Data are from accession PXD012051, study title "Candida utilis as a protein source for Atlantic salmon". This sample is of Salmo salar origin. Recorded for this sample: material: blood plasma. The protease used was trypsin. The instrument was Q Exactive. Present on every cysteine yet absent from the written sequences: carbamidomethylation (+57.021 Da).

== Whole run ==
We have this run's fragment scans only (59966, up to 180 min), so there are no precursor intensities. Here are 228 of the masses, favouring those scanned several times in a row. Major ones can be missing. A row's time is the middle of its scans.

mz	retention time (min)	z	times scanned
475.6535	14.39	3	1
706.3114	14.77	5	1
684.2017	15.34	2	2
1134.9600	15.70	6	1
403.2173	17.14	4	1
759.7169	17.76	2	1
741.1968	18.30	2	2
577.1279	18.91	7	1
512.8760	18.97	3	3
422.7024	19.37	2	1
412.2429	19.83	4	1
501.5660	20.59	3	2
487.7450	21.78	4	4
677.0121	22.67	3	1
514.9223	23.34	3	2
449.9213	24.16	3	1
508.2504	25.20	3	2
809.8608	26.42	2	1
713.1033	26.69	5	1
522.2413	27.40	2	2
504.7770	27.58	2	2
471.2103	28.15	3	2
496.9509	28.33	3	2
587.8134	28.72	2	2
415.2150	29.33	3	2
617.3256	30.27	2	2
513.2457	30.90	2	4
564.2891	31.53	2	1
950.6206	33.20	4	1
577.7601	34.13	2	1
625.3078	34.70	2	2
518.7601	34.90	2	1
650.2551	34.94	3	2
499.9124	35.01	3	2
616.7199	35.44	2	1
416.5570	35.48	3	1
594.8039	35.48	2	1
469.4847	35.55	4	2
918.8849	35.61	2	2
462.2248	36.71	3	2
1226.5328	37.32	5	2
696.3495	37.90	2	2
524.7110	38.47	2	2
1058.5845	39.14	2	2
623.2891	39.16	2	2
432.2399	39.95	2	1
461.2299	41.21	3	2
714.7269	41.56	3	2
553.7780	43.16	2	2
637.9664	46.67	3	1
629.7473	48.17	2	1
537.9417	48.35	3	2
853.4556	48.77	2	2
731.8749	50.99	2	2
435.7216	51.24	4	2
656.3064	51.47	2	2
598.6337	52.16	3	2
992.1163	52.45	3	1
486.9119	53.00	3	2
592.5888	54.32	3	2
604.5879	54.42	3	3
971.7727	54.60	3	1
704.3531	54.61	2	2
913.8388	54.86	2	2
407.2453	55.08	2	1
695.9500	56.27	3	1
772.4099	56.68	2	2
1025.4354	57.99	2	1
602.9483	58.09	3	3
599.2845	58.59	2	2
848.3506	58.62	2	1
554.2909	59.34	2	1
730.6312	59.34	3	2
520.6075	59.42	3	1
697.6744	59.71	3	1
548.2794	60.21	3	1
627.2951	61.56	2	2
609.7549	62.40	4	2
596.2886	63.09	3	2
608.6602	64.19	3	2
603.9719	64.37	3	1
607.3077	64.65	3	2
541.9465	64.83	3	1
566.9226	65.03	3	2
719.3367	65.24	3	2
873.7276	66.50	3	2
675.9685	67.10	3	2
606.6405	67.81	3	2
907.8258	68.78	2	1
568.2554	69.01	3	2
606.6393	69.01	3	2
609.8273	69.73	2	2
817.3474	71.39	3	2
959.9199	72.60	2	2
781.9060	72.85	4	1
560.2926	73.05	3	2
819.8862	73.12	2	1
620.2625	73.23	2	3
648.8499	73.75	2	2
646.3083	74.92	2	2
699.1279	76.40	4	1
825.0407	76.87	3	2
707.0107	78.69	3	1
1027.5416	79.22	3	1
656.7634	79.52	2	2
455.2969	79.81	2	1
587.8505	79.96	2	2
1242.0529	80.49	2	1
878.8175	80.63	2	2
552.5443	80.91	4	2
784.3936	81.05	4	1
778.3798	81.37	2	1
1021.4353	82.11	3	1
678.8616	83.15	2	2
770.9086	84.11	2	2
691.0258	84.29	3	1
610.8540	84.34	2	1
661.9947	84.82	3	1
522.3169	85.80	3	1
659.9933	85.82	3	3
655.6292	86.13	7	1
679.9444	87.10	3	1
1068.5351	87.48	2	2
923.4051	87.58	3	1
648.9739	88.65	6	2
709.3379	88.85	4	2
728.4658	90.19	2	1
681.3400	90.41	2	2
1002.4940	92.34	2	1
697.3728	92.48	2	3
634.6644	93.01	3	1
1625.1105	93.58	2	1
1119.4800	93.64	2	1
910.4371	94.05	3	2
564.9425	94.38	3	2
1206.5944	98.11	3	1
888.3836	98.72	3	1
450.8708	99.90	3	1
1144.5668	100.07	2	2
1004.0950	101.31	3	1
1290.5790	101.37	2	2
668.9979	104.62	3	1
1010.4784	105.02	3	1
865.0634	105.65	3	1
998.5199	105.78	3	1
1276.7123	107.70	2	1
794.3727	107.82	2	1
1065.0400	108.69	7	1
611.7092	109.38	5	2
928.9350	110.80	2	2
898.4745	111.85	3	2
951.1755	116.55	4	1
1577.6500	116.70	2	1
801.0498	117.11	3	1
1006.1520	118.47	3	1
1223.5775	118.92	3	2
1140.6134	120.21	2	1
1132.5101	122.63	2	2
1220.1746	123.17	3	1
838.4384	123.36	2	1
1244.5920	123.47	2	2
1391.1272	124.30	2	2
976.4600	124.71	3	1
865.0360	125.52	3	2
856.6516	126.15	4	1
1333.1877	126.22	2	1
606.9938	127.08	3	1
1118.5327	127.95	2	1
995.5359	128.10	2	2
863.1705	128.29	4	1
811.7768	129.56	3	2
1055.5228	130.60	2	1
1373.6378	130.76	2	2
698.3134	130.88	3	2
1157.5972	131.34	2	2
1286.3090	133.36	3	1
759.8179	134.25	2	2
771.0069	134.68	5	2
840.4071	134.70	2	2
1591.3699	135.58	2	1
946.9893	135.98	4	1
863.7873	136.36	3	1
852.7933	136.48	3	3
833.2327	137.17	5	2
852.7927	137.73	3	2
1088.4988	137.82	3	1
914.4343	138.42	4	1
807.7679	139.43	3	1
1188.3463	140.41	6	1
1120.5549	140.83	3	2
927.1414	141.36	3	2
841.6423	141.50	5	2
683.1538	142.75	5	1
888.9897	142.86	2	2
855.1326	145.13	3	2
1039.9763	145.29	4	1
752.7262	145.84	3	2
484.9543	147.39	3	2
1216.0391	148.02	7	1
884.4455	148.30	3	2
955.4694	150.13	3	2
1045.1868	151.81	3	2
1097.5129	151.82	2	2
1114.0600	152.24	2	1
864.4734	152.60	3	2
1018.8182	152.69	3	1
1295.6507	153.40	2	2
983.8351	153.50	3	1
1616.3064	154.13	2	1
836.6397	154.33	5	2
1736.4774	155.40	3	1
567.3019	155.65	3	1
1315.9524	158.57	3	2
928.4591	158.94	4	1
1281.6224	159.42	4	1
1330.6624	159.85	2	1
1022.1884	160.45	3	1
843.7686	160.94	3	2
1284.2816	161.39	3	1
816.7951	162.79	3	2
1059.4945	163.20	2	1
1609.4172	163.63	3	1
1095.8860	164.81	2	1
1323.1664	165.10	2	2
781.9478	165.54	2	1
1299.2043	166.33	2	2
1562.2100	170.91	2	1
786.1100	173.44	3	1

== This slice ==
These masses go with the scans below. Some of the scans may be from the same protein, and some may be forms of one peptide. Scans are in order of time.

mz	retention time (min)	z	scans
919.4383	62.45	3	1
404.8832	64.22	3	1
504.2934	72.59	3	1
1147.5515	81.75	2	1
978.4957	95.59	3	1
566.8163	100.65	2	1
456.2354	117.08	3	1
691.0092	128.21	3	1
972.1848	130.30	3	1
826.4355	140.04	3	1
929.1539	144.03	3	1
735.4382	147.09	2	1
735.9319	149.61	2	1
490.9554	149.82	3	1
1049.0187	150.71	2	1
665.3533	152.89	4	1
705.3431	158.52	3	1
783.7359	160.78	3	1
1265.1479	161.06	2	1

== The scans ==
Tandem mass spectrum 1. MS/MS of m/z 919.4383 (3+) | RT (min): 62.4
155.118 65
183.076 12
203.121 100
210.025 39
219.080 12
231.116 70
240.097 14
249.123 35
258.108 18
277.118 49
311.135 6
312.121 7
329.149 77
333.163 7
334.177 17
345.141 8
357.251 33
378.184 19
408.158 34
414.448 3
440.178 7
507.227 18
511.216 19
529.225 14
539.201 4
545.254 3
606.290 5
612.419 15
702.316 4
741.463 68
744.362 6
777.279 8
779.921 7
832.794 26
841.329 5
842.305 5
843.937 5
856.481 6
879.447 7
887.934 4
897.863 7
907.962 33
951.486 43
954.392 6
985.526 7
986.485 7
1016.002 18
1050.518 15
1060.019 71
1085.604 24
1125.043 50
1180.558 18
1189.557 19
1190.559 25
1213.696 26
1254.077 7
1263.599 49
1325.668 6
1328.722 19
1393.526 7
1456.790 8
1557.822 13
Annotation:
mz,ion
357.251,y3
612.419,y5
741.463,y6
856.481,y7
1085.604,y9
1213.696,y10
1328.722,y11
1456.790,y12
1557.822,y13
843.937,y14++
879.447,y15++
907.962,y16++
951.486,y17++
1016.002,y18++
1125.043,y20++
1189.557,y21++
231.116,b2
378.184,b3
507.227,b4
1050.518,y19-H2O++
1180.558,y21-H2O++
1254.077,y22-H2O++
203.121,a2
219.080,int. MS
240.097,int. GAE-H2O
249.123,int. FE-CO
258.108,int. GAE
277.118,int. FE
345.141,int. TQD
408.158,int. MFE
539.201,int. MFEM
Proposed peptide: VMFEMSESGAETQDKTQDERVPLK via the M+1 peak
Match probability: 99%
From: Angiotensinogen (ANGT, B5X4A7)

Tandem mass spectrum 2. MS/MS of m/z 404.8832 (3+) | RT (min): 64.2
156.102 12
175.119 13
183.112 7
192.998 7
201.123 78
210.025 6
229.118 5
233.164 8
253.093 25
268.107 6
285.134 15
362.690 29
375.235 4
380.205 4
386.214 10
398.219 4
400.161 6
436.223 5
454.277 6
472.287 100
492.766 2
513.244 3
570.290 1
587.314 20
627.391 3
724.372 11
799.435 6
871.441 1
Annotation:
mz,ion
175.119,y1
375.235,y3
472.287,y4
587.314,y5
724.372,y6
362.690,y6++
871.441,y7
436.223,y7++
492.766,y8++
229.118,b2
454.277,y4-H2O
570.290,y5-NH3
201.123,a2
253.093,int. HD
285.134,int. FH
398.219,int. LFH
400.161,int. FHD
513.244,int. LFHD
Proposed peptide: DILFHDPTVR
Match probability: 99%
From: Biotinidase (LOC106570600, A0A1S3M651)

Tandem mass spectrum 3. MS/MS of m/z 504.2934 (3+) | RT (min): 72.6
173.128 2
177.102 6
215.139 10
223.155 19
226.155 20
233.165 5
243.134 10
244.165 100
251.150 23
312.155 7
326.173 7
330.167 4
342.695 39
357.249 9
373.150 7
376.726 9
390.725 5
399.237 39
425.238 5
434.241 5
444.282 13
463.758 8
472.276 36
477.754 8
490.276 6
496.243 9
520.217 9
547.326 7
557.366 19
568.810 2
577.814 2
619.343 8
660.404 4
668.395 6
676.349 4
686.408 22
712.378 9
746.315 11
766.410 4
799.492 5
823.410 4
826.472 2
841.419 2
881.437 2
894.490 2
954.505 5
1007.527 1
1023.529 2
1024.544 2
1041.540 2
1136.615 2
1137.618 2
Annotation:
mz,ion
244.165,y2
357.249,y3
444.282,y4
557.366,y5
686.408,y6
799.492,y7
251.150,b2
712.378,b6
954.505,b8
477.754,b8++
577.814,b10++
226.155,y2-H2O
668.395,y6-H2O
490.276,b4-H2O
1136.615,b10-H2O
568.810,b10-H2O++
223.155,a2
215.139,int. LE-CO
243.134,int. LE
312.155,int. ELS-H2O
330.167,int. ELS
1137.618,b10-H2O M+1
Proposed peptide: HLKEGFLELSLPK
Match probability: 99%
From: Angiotensinogen (ANGT, B5X4A7)

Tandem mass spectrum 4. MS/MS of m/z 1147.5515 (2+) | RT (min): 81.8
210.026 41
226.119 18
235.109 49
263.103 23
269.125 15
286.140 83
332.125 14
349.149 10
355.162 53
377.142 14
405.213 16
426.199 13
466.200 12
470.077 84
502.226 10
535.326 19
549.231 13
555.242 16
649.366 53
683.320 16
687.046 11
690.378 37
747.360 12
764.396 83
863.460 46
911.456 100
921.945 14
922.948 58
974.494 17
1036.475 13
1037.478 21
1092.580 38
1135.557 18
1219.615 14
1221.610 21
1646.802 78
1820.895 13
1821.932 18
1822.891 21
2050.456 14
Annotation:
mz,ion
535.326,y4
649.366,y5
764.396,y6
863.460,y7
1092.580,y9
1221.610,y10
1646.802,y14
286.140,b3
747.360,y6-NH3
974.494,y8-NH3
922.948,y16-NH3++
502.226,b5-H2O
226.119,int. QP
235.109,int. FS
263.103,int. DF
355.162,int. PQE
426.199,int. PQEA
555.242,int. PQEAE
Proposed peptide: AVDFSQPQEAETQVN[+0.9840]NFIQK
Match probability: 85%
Other possibilities: another sequence or form (15%)
From: Angiotensinogen (ANGT, B5X4A7)

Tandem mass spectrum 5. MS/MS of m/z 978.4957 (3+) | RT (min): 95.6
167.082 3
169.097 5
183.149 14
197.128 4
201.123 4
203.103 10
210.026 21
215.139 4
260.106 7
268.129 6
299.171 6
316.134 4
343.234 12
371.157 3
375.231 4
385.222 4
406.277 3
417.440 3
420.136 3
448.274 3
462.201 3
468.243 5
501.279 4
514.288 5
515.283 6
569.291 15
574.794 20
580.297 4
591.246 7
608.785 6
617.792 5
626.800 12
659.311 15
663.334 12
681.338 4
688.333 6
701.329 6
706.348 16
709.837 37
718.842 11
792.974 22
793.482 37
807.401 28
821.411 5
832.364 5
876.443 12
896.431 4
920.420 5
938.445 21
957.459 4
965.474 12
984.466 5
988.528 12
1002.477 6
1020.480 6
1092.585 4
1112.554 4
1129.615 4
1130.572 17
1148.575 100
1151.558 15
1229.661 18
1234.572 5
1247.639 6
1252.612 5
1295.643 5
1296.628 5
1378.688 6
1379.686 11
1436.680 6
Annotation:
mz,ion
468.243,y4
569.291,y5
706.348,y6
807.401,y7
938.445,y8
1148.575,y10
574.794,y10++
1247.639,y11
1378.688,y12
203.103,b2
462.201,b4
591.246,b5
965.474,b8
1151.558,b10
1252.612,b11
626.800,b11++
688.333,y6-H2O
920.420,y8-H2O
1130.572,y10-H2O
681.338,y12-NH3++
316.134,b3-H2O
1234.572,b11-H2O
617.792,b11-H2O++
1436.680,b13-H2O
718.842,b13-H2O++
197.128,int. VP
201.123,int. TV
260.106,int. MQ
1379.686,y12 M+1
Proposed peptide: TTMQEFKVDATTTVMVPLMTHTGTYK via the M+2 peak
Match probability: 90%
From: Angiotensinogen (ANGT, B5X4A7)

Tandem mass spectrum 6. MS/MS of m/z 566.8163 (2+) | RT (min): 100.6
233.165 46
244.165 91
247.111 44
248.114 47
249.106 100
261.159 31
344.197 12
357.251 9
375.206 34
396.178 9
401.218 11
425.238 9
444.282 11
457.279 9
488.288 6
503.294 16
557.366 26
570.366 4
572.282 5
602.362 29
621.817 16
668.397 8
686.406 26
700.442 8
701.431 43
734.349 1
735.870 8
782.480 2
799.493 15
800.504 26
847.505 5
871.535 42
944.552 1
Relative to scan 3, the neutral mass is about 378.24 Da lighter. Recurring here: that scan's y2, y3, y4, y5, y6 and y7.
Annotation:
mz,ion
244.165,y2
357.251,y3
444.282,y4
557.366,y5
686.406,y6
799.493,y7
668.397,y6-H2O
Proposed peptide: EGFLELSLPK
Match probability: 99%
From: Angiotensinogen (ANGT, B5X4A7)
Another precursor seems to contribute: SVPFVIIPMK (2+), giving y3 375.206, y4 488.288, y6 700.442, y7 847.505

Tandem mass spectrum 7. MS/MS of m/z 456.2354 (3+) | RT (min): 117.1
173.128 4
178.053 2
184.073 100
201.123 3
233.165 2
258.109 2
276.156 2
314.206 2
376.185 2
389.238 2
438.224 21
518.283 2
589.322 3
Annotation:
mz,ion
276.156,y2
389.238,y3
518.283,y4
589.322,y5
201.123,b2
314.206,b3
173.128,a2
Proposed peptide: SLLFDMAAEIEK
Match probability: 90%
From: Angiotensinogen (ANGT, B5X4A7)

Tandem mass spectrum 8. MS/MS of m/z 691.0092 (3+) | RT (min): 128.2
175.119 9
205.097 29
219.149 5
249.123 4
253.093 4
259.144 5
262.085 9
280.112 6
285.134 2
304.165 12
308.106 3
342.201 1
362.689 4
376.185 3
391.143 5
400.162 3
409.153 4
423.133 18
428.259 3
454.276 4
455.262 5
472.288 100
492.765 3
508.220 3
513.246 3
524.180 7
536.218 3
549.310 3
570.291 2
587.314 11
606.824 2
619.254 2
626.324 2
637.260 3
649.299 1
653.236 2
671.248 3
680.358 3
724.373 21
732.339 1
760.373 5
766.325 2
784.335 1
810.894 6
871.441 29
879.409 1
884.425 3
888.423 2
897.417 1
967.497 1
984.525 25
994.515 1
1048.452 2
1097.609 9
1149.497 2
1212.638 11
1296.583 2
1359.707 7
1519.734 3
Compared with scan 2, the neutral mass is about 858.38 Da heavier. Recurring here: that scan's y1, y4, y5, y6, y6++, y7 and y8++.
Annotation:
mz,ion
175.119,y1
472.288,y4
587.314,y5
724.373,y6
362.689,y6++
871.441,y7
984.525,y8
492.765,y8++
1097.609,y9
549.310,y9++
1212.638,y10
606.824,y10++
1359.707,y11
680.358,y11++
1519.734,y12
760.373,y12++
810.894,y13++
884.425,y14++
205.097,b2
304.165,b3
454.276,y4-H2O
455.262,y4-NH3
570.291,y5-NH3
967.497,y8-NH3
249.123,int. FT
253.093,int. HD
262.085,int. TC
280.112,int. CF-CO
285.134,int. FH
308.106,int. CF
342.201,int. DIL
376.185,int. FDI
391.143,int. FTC-H2O
400.162,int. FHD
409.153,int. FTC
423.133,int. CFD
508.220,int. VFTC
513.246,int. LFHD
524.180,int. TCFD
536.218,int. CFDI
Proposed peptide: FGVFTCFDILFHDPTVR
Match probability: 99%
From: Biotinidase (LOC106570600, A0A1S3M651)

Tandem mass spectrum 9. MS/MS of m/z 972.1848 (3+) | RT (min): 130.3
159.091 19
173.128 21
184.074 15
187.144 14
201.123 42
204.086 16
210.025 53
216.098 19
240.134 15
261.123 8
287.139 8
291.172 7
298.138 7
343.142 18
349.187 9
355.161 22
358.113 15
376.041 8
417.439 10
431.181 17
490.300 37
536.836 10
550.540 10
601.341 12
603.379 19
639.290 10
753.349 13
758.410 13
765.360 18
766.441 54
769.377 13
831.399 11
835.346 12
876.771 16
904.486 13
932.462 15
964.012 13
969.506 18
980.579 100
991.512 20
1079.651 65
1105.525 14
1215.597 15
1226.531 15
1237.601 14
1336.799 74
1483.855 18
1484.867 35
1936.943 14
Annotation:
mz,ion
490.300,y5
603.379,y6
766.441,y7
980.579,y9
1079.651,y10
1336.799,y13
1483.855,y14
964.012,y18++
287.139,b5++
1215.597,b11
240.134,b2-NH3
355.161,b3-NH3
769.377,b7-H2O
969.506,b9-H2O
173.128,int. LS-CO
201.123,int. LS
216.098,int. NT
343.142,int. PMN
1484.867,y14 M+1
Proposed peptide: QKDSNTLLSPMNTFGSLVTLYLGASKK via the M+1 peak
Match probability: 90%
From: Angiotensinogen (ANGT, B5X4A7)

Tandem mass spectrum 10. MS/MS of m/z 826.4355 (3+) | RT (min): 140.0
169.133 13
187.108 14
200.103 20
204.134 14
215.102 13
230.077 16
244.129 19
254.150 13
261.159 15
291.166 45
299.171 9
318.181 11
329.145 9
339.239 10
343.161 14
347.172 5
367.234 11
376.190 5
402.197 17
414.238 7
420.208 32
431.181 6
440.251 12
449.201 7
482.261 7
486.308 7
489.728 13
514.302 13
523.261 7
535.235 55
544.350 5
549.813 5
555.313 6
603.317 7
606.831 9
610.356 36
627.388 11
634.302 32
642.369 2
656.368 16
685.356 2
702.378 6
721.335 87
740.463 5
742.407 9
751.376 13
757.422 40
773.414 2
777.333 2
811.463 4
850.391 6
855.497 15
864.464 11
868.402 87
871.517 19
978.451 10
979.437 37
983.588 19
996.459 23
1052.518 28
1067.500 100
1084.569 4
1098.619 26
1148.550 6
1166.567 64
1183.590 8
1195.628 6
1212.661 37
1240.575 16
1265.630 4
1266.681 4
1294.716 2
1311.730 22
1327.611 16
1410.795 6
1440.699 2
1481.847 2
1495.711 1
Annotation:
mz,ion
204.134,y2
291.166,y3
420.208,y4
535.235,y5
634.302,y6
721.335,y7
868.402,y8
996.459,y9
1067.500,y10
1166.567,y11
1265.630,y12
244.129,b2
440.251,b4
610.356,b6
757.422,b7
983.588,b9
1098.619,b10
549.813,b10++
1212.661,b11
606.831,b11++
1311.730,b12
656.368,b12++
1410.795,b13
1481.847,b14
187.108,y2-NH3
402.197,y4-H2O
850.391,y8-H2O
978.451,y9-H2O
979.437,y9-NH3
489.728,y9-H2O++
1148.550,y11-H2O
1195.628,b11-NH3
200.103,int. AQ
215.102,int. VD
230.077,int. DN
254.150,int. PVG
261.159,int. LF
299.171,int. VAQ
318.181,int. GLF
329.145,int. DNV
343.161,int. LDN
347.172,int. AQF
367.234,int. PVGL
449.201,int. FSVD
514.302,int. PVGLF
627.388,int. PVGLFL
Proposed peptide: KDPVGLFLLDNVVAQFSVDESGK
Match probability: 99%
From: a variant or close relative of Plasma retinol-binding protein II (LOC106578982, A0A1S3NEB8)

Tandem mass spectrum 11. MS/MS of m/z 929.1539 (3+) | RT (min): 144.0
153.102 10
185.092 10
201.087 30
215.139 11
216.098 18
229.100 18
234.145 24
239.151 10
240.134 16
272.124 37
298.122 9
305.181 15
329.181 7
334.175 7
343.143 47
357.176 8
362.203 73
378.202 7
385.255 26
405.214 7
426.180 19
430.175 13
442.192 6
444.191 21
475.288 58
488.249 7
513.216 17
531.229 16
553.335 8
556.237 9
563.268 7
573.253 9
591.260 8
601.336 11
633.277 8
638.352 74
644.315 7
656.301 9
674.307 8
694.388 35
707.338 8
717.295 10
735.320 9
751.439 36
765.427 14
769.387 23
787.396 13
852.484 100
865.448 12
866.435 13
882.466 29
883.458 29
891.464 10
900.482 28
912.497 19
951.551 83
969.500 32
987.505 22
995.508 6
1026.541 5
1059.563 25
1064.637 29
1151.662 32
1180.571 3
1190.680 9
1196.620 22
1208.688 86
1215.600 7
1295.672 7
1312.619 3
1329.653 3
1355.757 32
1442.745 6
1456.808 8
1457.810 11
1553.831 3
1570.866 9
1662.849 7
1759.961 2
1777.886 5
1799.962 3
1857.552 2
Annotation:
mz,ion
234.145,y2
305.181,y3
362.203,y4
475.288,y5
638.352,y6
751.439,y7
852.484,y8
951.551,y9
1064.637,y10
1151.662,y11
1208.688,y12
1355.757,y13
1456.808,y14
1570.866,y15
674.307,b6
787.396,b7
900.482,b8
987.505,b9
1215.600,b11
1329.653,b12
1190.680,y12-H2O
1553.831,y15-NH3
891.464,y17-NH3++
239.151,b2-H2O
240.134,b2-NH3
442.192,b4-NH3
556.237,b5-NH3
656.301,b6-H2O
769.387,b7-H2O
882.466,b8-H2O
883.458,b8-NH3
969.500,b9-H2O
1312.619,b12-NH3
707.338,b13-NH3++
185.092,int. SP
215.139,int. TL
216.098,int. NT
229.100,int. PM
329.181,int. NTL
334.175,int. YLG
343.143,int. PMN
378.202,int. TLY
405.214,int. FGSL
430.175,int. SPMN
444.191,int. PMNT
591.260,int. PMNTF
1457.810,y14 M+1
Proposed peptide: QKDSNTLLSPMNTFGSLVTLYLGASK
Match probability: 99%
From: Angiotensinogen (ANGT, B5X4A7)

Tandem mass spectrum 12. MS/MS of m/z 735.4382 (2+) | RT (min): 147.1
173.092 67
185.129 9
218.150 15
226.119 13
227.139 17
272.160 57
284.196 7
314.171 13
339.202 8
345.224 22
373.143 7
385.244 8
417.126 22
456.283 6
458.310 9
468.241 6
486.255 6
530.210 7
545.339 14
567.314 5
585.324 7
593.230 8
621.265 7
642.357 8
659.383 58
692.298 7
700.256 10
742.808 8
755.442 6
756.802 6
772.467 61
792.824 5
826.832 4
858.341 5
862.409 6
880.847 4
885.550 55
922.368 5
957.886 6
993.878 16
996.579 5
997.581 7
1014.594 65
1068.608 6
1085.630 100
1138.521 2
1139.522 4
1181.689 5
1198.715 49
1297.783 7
Annotation:
mz,ion
345.224,y3
458.310,y4
545.339,y5
659.383,y6
772.467,y7
885.550,y8
1014.594,y9
1085.630,y10
1198.715,y11
1297.783,y12
173.092,b2
272.160,b3
385.244,b4
456.283,b5
585.324,b6
642.357,y6-NH3
755.442,y7-NH3
996.579,y9-H2O
1068.608,y10-NH3
1181.689,y11-NH3
567.314,b6-H2O
185.129,int. LA
284.196,int. AVL
314.171,int. LAE
Proposed peptide: TAVLAELLNSLGLR
Match probability: 99%
From: Angiotensinogen (ANGT, B5X4A7)

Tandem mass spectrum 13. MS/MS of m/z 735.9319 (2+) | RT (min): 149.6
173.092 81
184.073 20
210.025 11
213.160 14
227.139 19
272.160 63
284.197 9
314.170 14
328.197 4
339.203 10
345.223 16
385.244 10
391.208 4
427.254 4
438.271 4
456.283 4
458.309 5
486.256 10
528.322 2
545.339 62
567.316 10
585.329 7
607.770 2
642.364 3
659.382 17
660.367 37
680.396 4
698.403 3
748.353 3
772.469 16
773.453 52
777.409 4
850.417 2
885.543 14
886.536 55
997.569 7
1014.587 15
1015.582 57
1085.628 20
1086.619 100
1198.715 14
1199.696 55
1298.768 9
Against scan 12, this peptide measures about 0.99 Da heavier. Recurring here: that scan's b2, b3, b4, b5, b6, y3, y4 and y5. Moved by the same mass: scan 12's y6 to 660.367, y7 to 773.453, y8 to 886.536, y9 to 1015.582, y10 to 1086.619.
Annotation:
mz,ion
345.223,y3
458.309,y4
545.339,y5
660.367,y6
773.453,y7
886.536,y8
1015.582,y9
1086.619,y10
1199.696,y11
1298.768,y12
173.092,b2
272.160,b3
385.244,b4
456.283,b5
585.329,b6
698.403,b7
328.197,y3-NH3
642.364,y6-H2O
997.569,y9-H2O
438.271,b5-H2O
567.316,b6-H2O
680.396,b7-H2O
213.160,int. VL
284.197,int. AVL
314.170,int. LAE
427.254,int. LAEL
Proposed peptide: TAVLAELLN[+0.9840]SLGLR
Match probability: 99%
From: Angiotensinogen (ANGT, B5X4A7)

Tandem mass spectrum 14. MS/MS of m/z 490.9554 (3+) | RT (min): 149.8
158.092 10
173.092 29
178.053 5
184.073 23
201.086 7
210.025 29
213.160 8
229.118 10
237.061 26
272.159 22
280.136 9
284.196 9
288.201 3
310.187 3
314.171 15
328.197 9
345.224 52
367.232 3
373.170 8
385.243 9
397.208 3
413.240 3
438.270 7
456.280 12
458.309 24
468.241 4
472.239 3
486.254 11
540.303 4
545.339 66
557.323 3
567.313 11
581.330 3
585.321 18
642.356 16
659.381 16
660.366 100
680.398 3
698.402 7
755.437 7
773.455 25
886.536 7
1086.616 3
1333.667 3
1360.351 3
Same neutral mass as scan 13, in a different charge state and at about the same time. The peaks in common include scan 13's b7, y3, y4, y5, y6, y7, y8 and y10.
Annotation:
mz,ion
288.201,y2
345.224,y3
458.309,y4
545.339,y5
660.366,y6
773.455,y7
886.536,y8
1086.616,y10
173.092,b2
272.159,b3
385.243,b4
456.280,b5
585.321,b6
698.402,b7
158.092,y1-NH3
328.197,y3-NH3
642.356,y6-H2O
755.437,y7-H2O
367.232,b4-H2O
438.270,b5-H2O
567.313,b6-H2O
680.398,b7-H2O
201.086,int. AE
213.160,int. VL
229.118,int. LN[+0.9840]
284.196,int. AVL
314.171,int. LAE
373.170,int. N[+0.9840]SLG
413.240,int. VLAE
Proposed peptide: TAVLAELLN[+0.9840]SLGLR
Match probability: 99%
From: Angiotensinogen (ANGT, B5X4A7)

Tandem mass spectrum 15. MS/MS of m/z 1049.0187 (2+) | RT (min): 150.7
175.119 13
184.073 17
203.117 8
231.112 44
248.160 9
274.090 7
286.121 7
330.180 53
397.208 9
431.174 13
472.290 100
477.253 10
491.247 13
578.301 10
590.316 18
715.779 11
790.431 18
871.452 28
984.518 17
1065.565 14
Against scan 8, the neutral mass is about 26.02 Da heavier. Shared peaks include scan 8's y1, y4, y7 and y8. Moved by the same mass: that scan's b2 to 231.112, b3 to 330.180.
Annotation:
mz,ion
175.119,y1
472.290,y4
871.452,y7
984.518,y8
231.112,b2
330.180,b3
477.253,b4
578.301,b5
203.117,a2
Proposed peptide: [+26.0157]-FGVFTCFDILFHDPTVR
Match probability: 90%
From: Biotinidase (LOC106570600, A0A1S3M651)

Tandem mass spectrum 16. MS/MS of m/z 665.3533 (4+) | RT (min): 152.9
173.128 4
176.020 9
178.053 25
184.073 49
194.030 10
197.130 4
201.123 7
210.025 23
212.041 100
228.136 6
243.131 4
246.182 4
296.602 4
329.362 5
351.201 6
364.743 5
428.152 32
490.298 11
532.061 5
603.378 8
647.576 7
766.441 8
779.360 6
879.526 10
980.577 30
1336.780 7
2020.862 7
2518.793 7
Annotation:
mz,ion
490.298,y5
603.378,y6
766.441,y7
879.526,y8
980.577,y9
1336.780,y13
Proposed peptide: DSNTLLSPMNTFGSLVTLYLGASKK via the M+1 peak
Match probability: 85%
Other possibilities: another sequence or form (15%)
From: Angiotensinogen (ANGT, B5X4A7)

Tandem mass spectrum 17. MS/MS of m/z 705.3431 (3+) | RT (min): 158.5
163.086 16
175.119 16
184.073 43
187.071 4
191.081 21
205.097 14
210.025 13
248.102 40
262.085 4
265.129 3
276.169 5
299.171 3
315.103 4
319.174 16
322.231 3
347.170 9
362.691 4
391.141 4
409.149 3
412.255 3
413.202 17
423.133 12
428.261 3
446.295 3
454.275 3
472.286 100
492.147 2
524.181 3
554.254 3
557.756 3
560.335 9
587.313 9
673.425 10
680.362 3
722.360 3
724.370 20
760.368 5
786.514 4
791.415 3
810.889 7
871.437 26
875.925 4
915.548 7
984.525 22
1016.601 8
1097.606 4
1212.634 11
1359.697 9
Relative to scan 8, the neutral mass is about 43.00 Da heavier. Shared peaks include scan 8's y6++, y7, y8, y9, y10, y11, y12++ and y13++. Shifted by that mass: scan 8's b2 to 248.102, b3 to 347.170.
Annotation:
mz,ion
175.119,y1
472.286,y4
587.313,y5
724.370,y6
362.691,y6++
871.437,y7
984.525,y8
1097.606,y9
1212.634,y10
1359.697,y11
760.368,y12++
810.889,y13++
191.081,b1
248.102,b2
347.170,b3
454.275,y4-H2O
163.086,a1
319.174,a3
262.085,int. TC
391.141,int. FTC-H2O
409.149,int. FTC
413.202,int. DPTV
423.133,int. CFD
524.181,int. TCFD
Proposed peptide: [+43.0058]-FGVFTCFDILFHDPTVR
Match probability: 90%
From: Biotinidase (LOC106570600, A0A1S3M651)

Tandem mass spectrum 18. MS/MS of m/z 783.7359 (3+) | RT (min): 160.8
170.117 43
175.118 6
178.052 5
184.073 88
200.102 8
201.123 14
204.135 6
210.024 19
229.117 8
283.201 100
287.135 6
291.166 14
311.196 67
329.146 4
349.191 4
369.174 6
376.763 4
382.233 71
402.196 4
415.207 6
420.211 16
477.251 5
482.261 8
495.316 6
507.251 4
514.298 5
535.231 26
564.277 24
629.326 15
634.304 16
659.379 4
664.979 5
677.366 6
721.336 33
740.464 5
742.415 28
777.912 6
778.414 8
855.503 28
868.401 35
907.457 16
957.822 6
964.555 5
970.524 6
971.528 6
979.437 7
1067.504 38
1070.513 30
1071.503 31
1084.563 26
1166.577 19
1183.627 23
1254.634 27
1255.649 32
Against scan 10, the neutral mass is about 128.10 Da lighter. The peaks in common include scan 10's y3, y4, y5, y6, y7, y8, y10 and y11. Moved by the same mass: that scan's b6 to 482.261 (b5 here), b7 to 629.326 (b6 here), b9 to 855.503 (b8 here), b10 to 970.524 (b9 here), b11 to 1084.563 (b10 here).
Annotation:
mz,ion
204.135,y2
291.166,y3
420.211,y4
535.231,y5
634.304,y6
721.336,y7
868.401,y8
1067.504,y10
1166.577,y11
369.174,b4
482.261,b5
629.326,b6
742.415,b7
855.503,b8
970.524,b9
1084.563,b10
1183.627,b11
402.196,y4-H2O
979.437,y9-NH3
329.146,int. DNV
514.298,int. PVGLF
971.528,b9 M+1
Proposed peptide: DPVGLFLLDNVVAQFSVDESGK
Match probability: 99%
From: a variant or close relative of Plasma retinol-binding protein II (LOC106578982, A0A1S3NEB8)

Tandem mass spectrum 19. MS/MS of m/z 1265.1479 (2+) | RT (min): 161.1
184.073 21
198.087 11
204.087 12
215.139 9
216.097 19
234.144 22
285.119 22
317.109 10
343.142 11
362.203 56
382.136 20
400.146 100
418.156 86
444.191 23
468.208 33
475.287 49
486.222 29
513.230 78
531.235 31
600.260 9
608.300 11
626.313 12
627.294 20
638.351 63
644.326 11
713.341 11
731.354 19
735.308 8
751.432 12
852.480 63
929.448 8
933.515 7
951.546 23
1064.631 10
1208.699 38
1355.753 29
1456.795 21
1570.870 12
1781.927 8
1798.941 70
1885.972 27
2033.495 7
Compared with scan 11, the neutral mass is about 256.16 Da lighter. Shared peaks include that scan's y6, y7, y8, y9, y10, y12, y13 and y14. Moved by the same mass: scan 11's b6 to 418.156 (b4 here), b7 to 531.235 (b5 here), b8 to 644.326 (b6 here), b9 to 731.354 (b7 here).
Annotation:
mz,ion
234.144,y2
362.203,y4
475.287,y5
638.351,y6
751.432,y7
852.480,y8
951.546,y9
1064.631,y10
1208.699,y12
1355.753,y13
1456.795,y14
1798.941,y17
1885.972,y18
317.109,b3
418.156,b4
531.235,b5
644.326,b6
731.354,b7
1781.927,y17-NH3
400.146,b4-H2O
513.230,b5-H2O
626.313,b6-H2O
627.294,b6-NH3
713.341,b7-H2O
198.087,int. NT-H2O
215.139,int. TL
216.097,int. NT
343.142,int. PMN
444.191,int. PMNT
Proposed peptide: DSNTLLSPMNTFGSLVTLYLGASK
Match probability: 99%
From: Angiotensinogen (ANGT, B5X4A7)

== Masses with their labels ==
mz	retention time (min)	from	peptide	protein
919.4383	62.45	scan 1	VMFEMSESGAETQDKTQDERVPLK via the M+1 peak	ANGT
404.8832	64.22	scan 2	DILFHDPTVR	Biotinidase (A0A1S3M651)
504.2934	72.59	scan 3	HLKEGFLELSLPK	ANGT
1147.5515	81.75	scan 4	AVDFSQPQEAETQVN[+0.9840]NFIQK	ANGT
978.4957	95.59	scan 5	TTMQEFKVDATTTVMVPLMTHTGTYK via the M+2 peak	ANGT
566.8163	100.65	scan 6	EGFLELSLPK	ANGT
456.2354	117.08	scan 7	SLLFDMAAEIEK	ANGT
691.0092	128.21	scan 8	FGVFTCFDILFHDPTVR	Biotinidase (A0A1S3M651)
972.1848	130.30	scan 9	QKDSNTLLSPMNTFGSLVTLYLGASKK via the M+1 peak	ANGT
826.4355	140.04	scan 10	KDPVGLFLLDNVVAQFSVDESGK	a variant or close relative of Plasma retinol-binding protein II (A0A1S3NEB8)
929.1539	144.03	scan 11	QKDSNTLLSPMNTFGSLVTLYLGASK	ANGT
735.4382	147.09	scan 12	TAVLAELLNSLGLR	ANGT
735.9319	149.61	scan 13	TAVLAELLN[+0.9840]SLGLR	ANGT
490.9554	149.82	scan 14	TAVLAELLN[+0.9840]SLGLR	ANGT
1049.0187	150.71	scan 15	[+26.0157]-FGVFTCFDILFHDPTVR	Biotinidase (A0A1S3M651)
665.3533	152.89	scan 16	DSNTLLSPMNTFGSLVTLYLGASKK via the M+1 peak	ANGT
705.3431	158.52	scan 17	[+43.0058]-FGVFTCFDILFHDPTVR	Biotinidase (A0A1S3M651)
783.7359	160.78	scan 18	DPVGLFLLDNVVAQFSVDESGK	a variant or close relative of Plasma retinol-binding protein II (A0A1S3NEB8)
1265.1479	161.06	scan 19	DSNTLLSPMNTFGSLVTLYLGASK	ANGT

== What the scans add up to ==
- Scans 1, 3, 4, 5, 6, 7, 9, 11, 12, 13, 14, 16 and 19: 11 peptides of Angiotensinogen (ANGT, B5X4A7). These scans cover residues 82-95, 104-130, 210-229, 269-294, 345-357, 368-379 and 406-429 of its 459 residues.
- Scans 2, 8, 15 and 17: 2 peptides of Biotinidase (LOC106570600, A0A1S3M651). These scans cover residues 220-236 of its 612 residues.
- Scans 10 and 18: 2 peptides of Plasma retinol-binding protein II (LOC106578982, A0A1S3NEB8) or of its close relatives.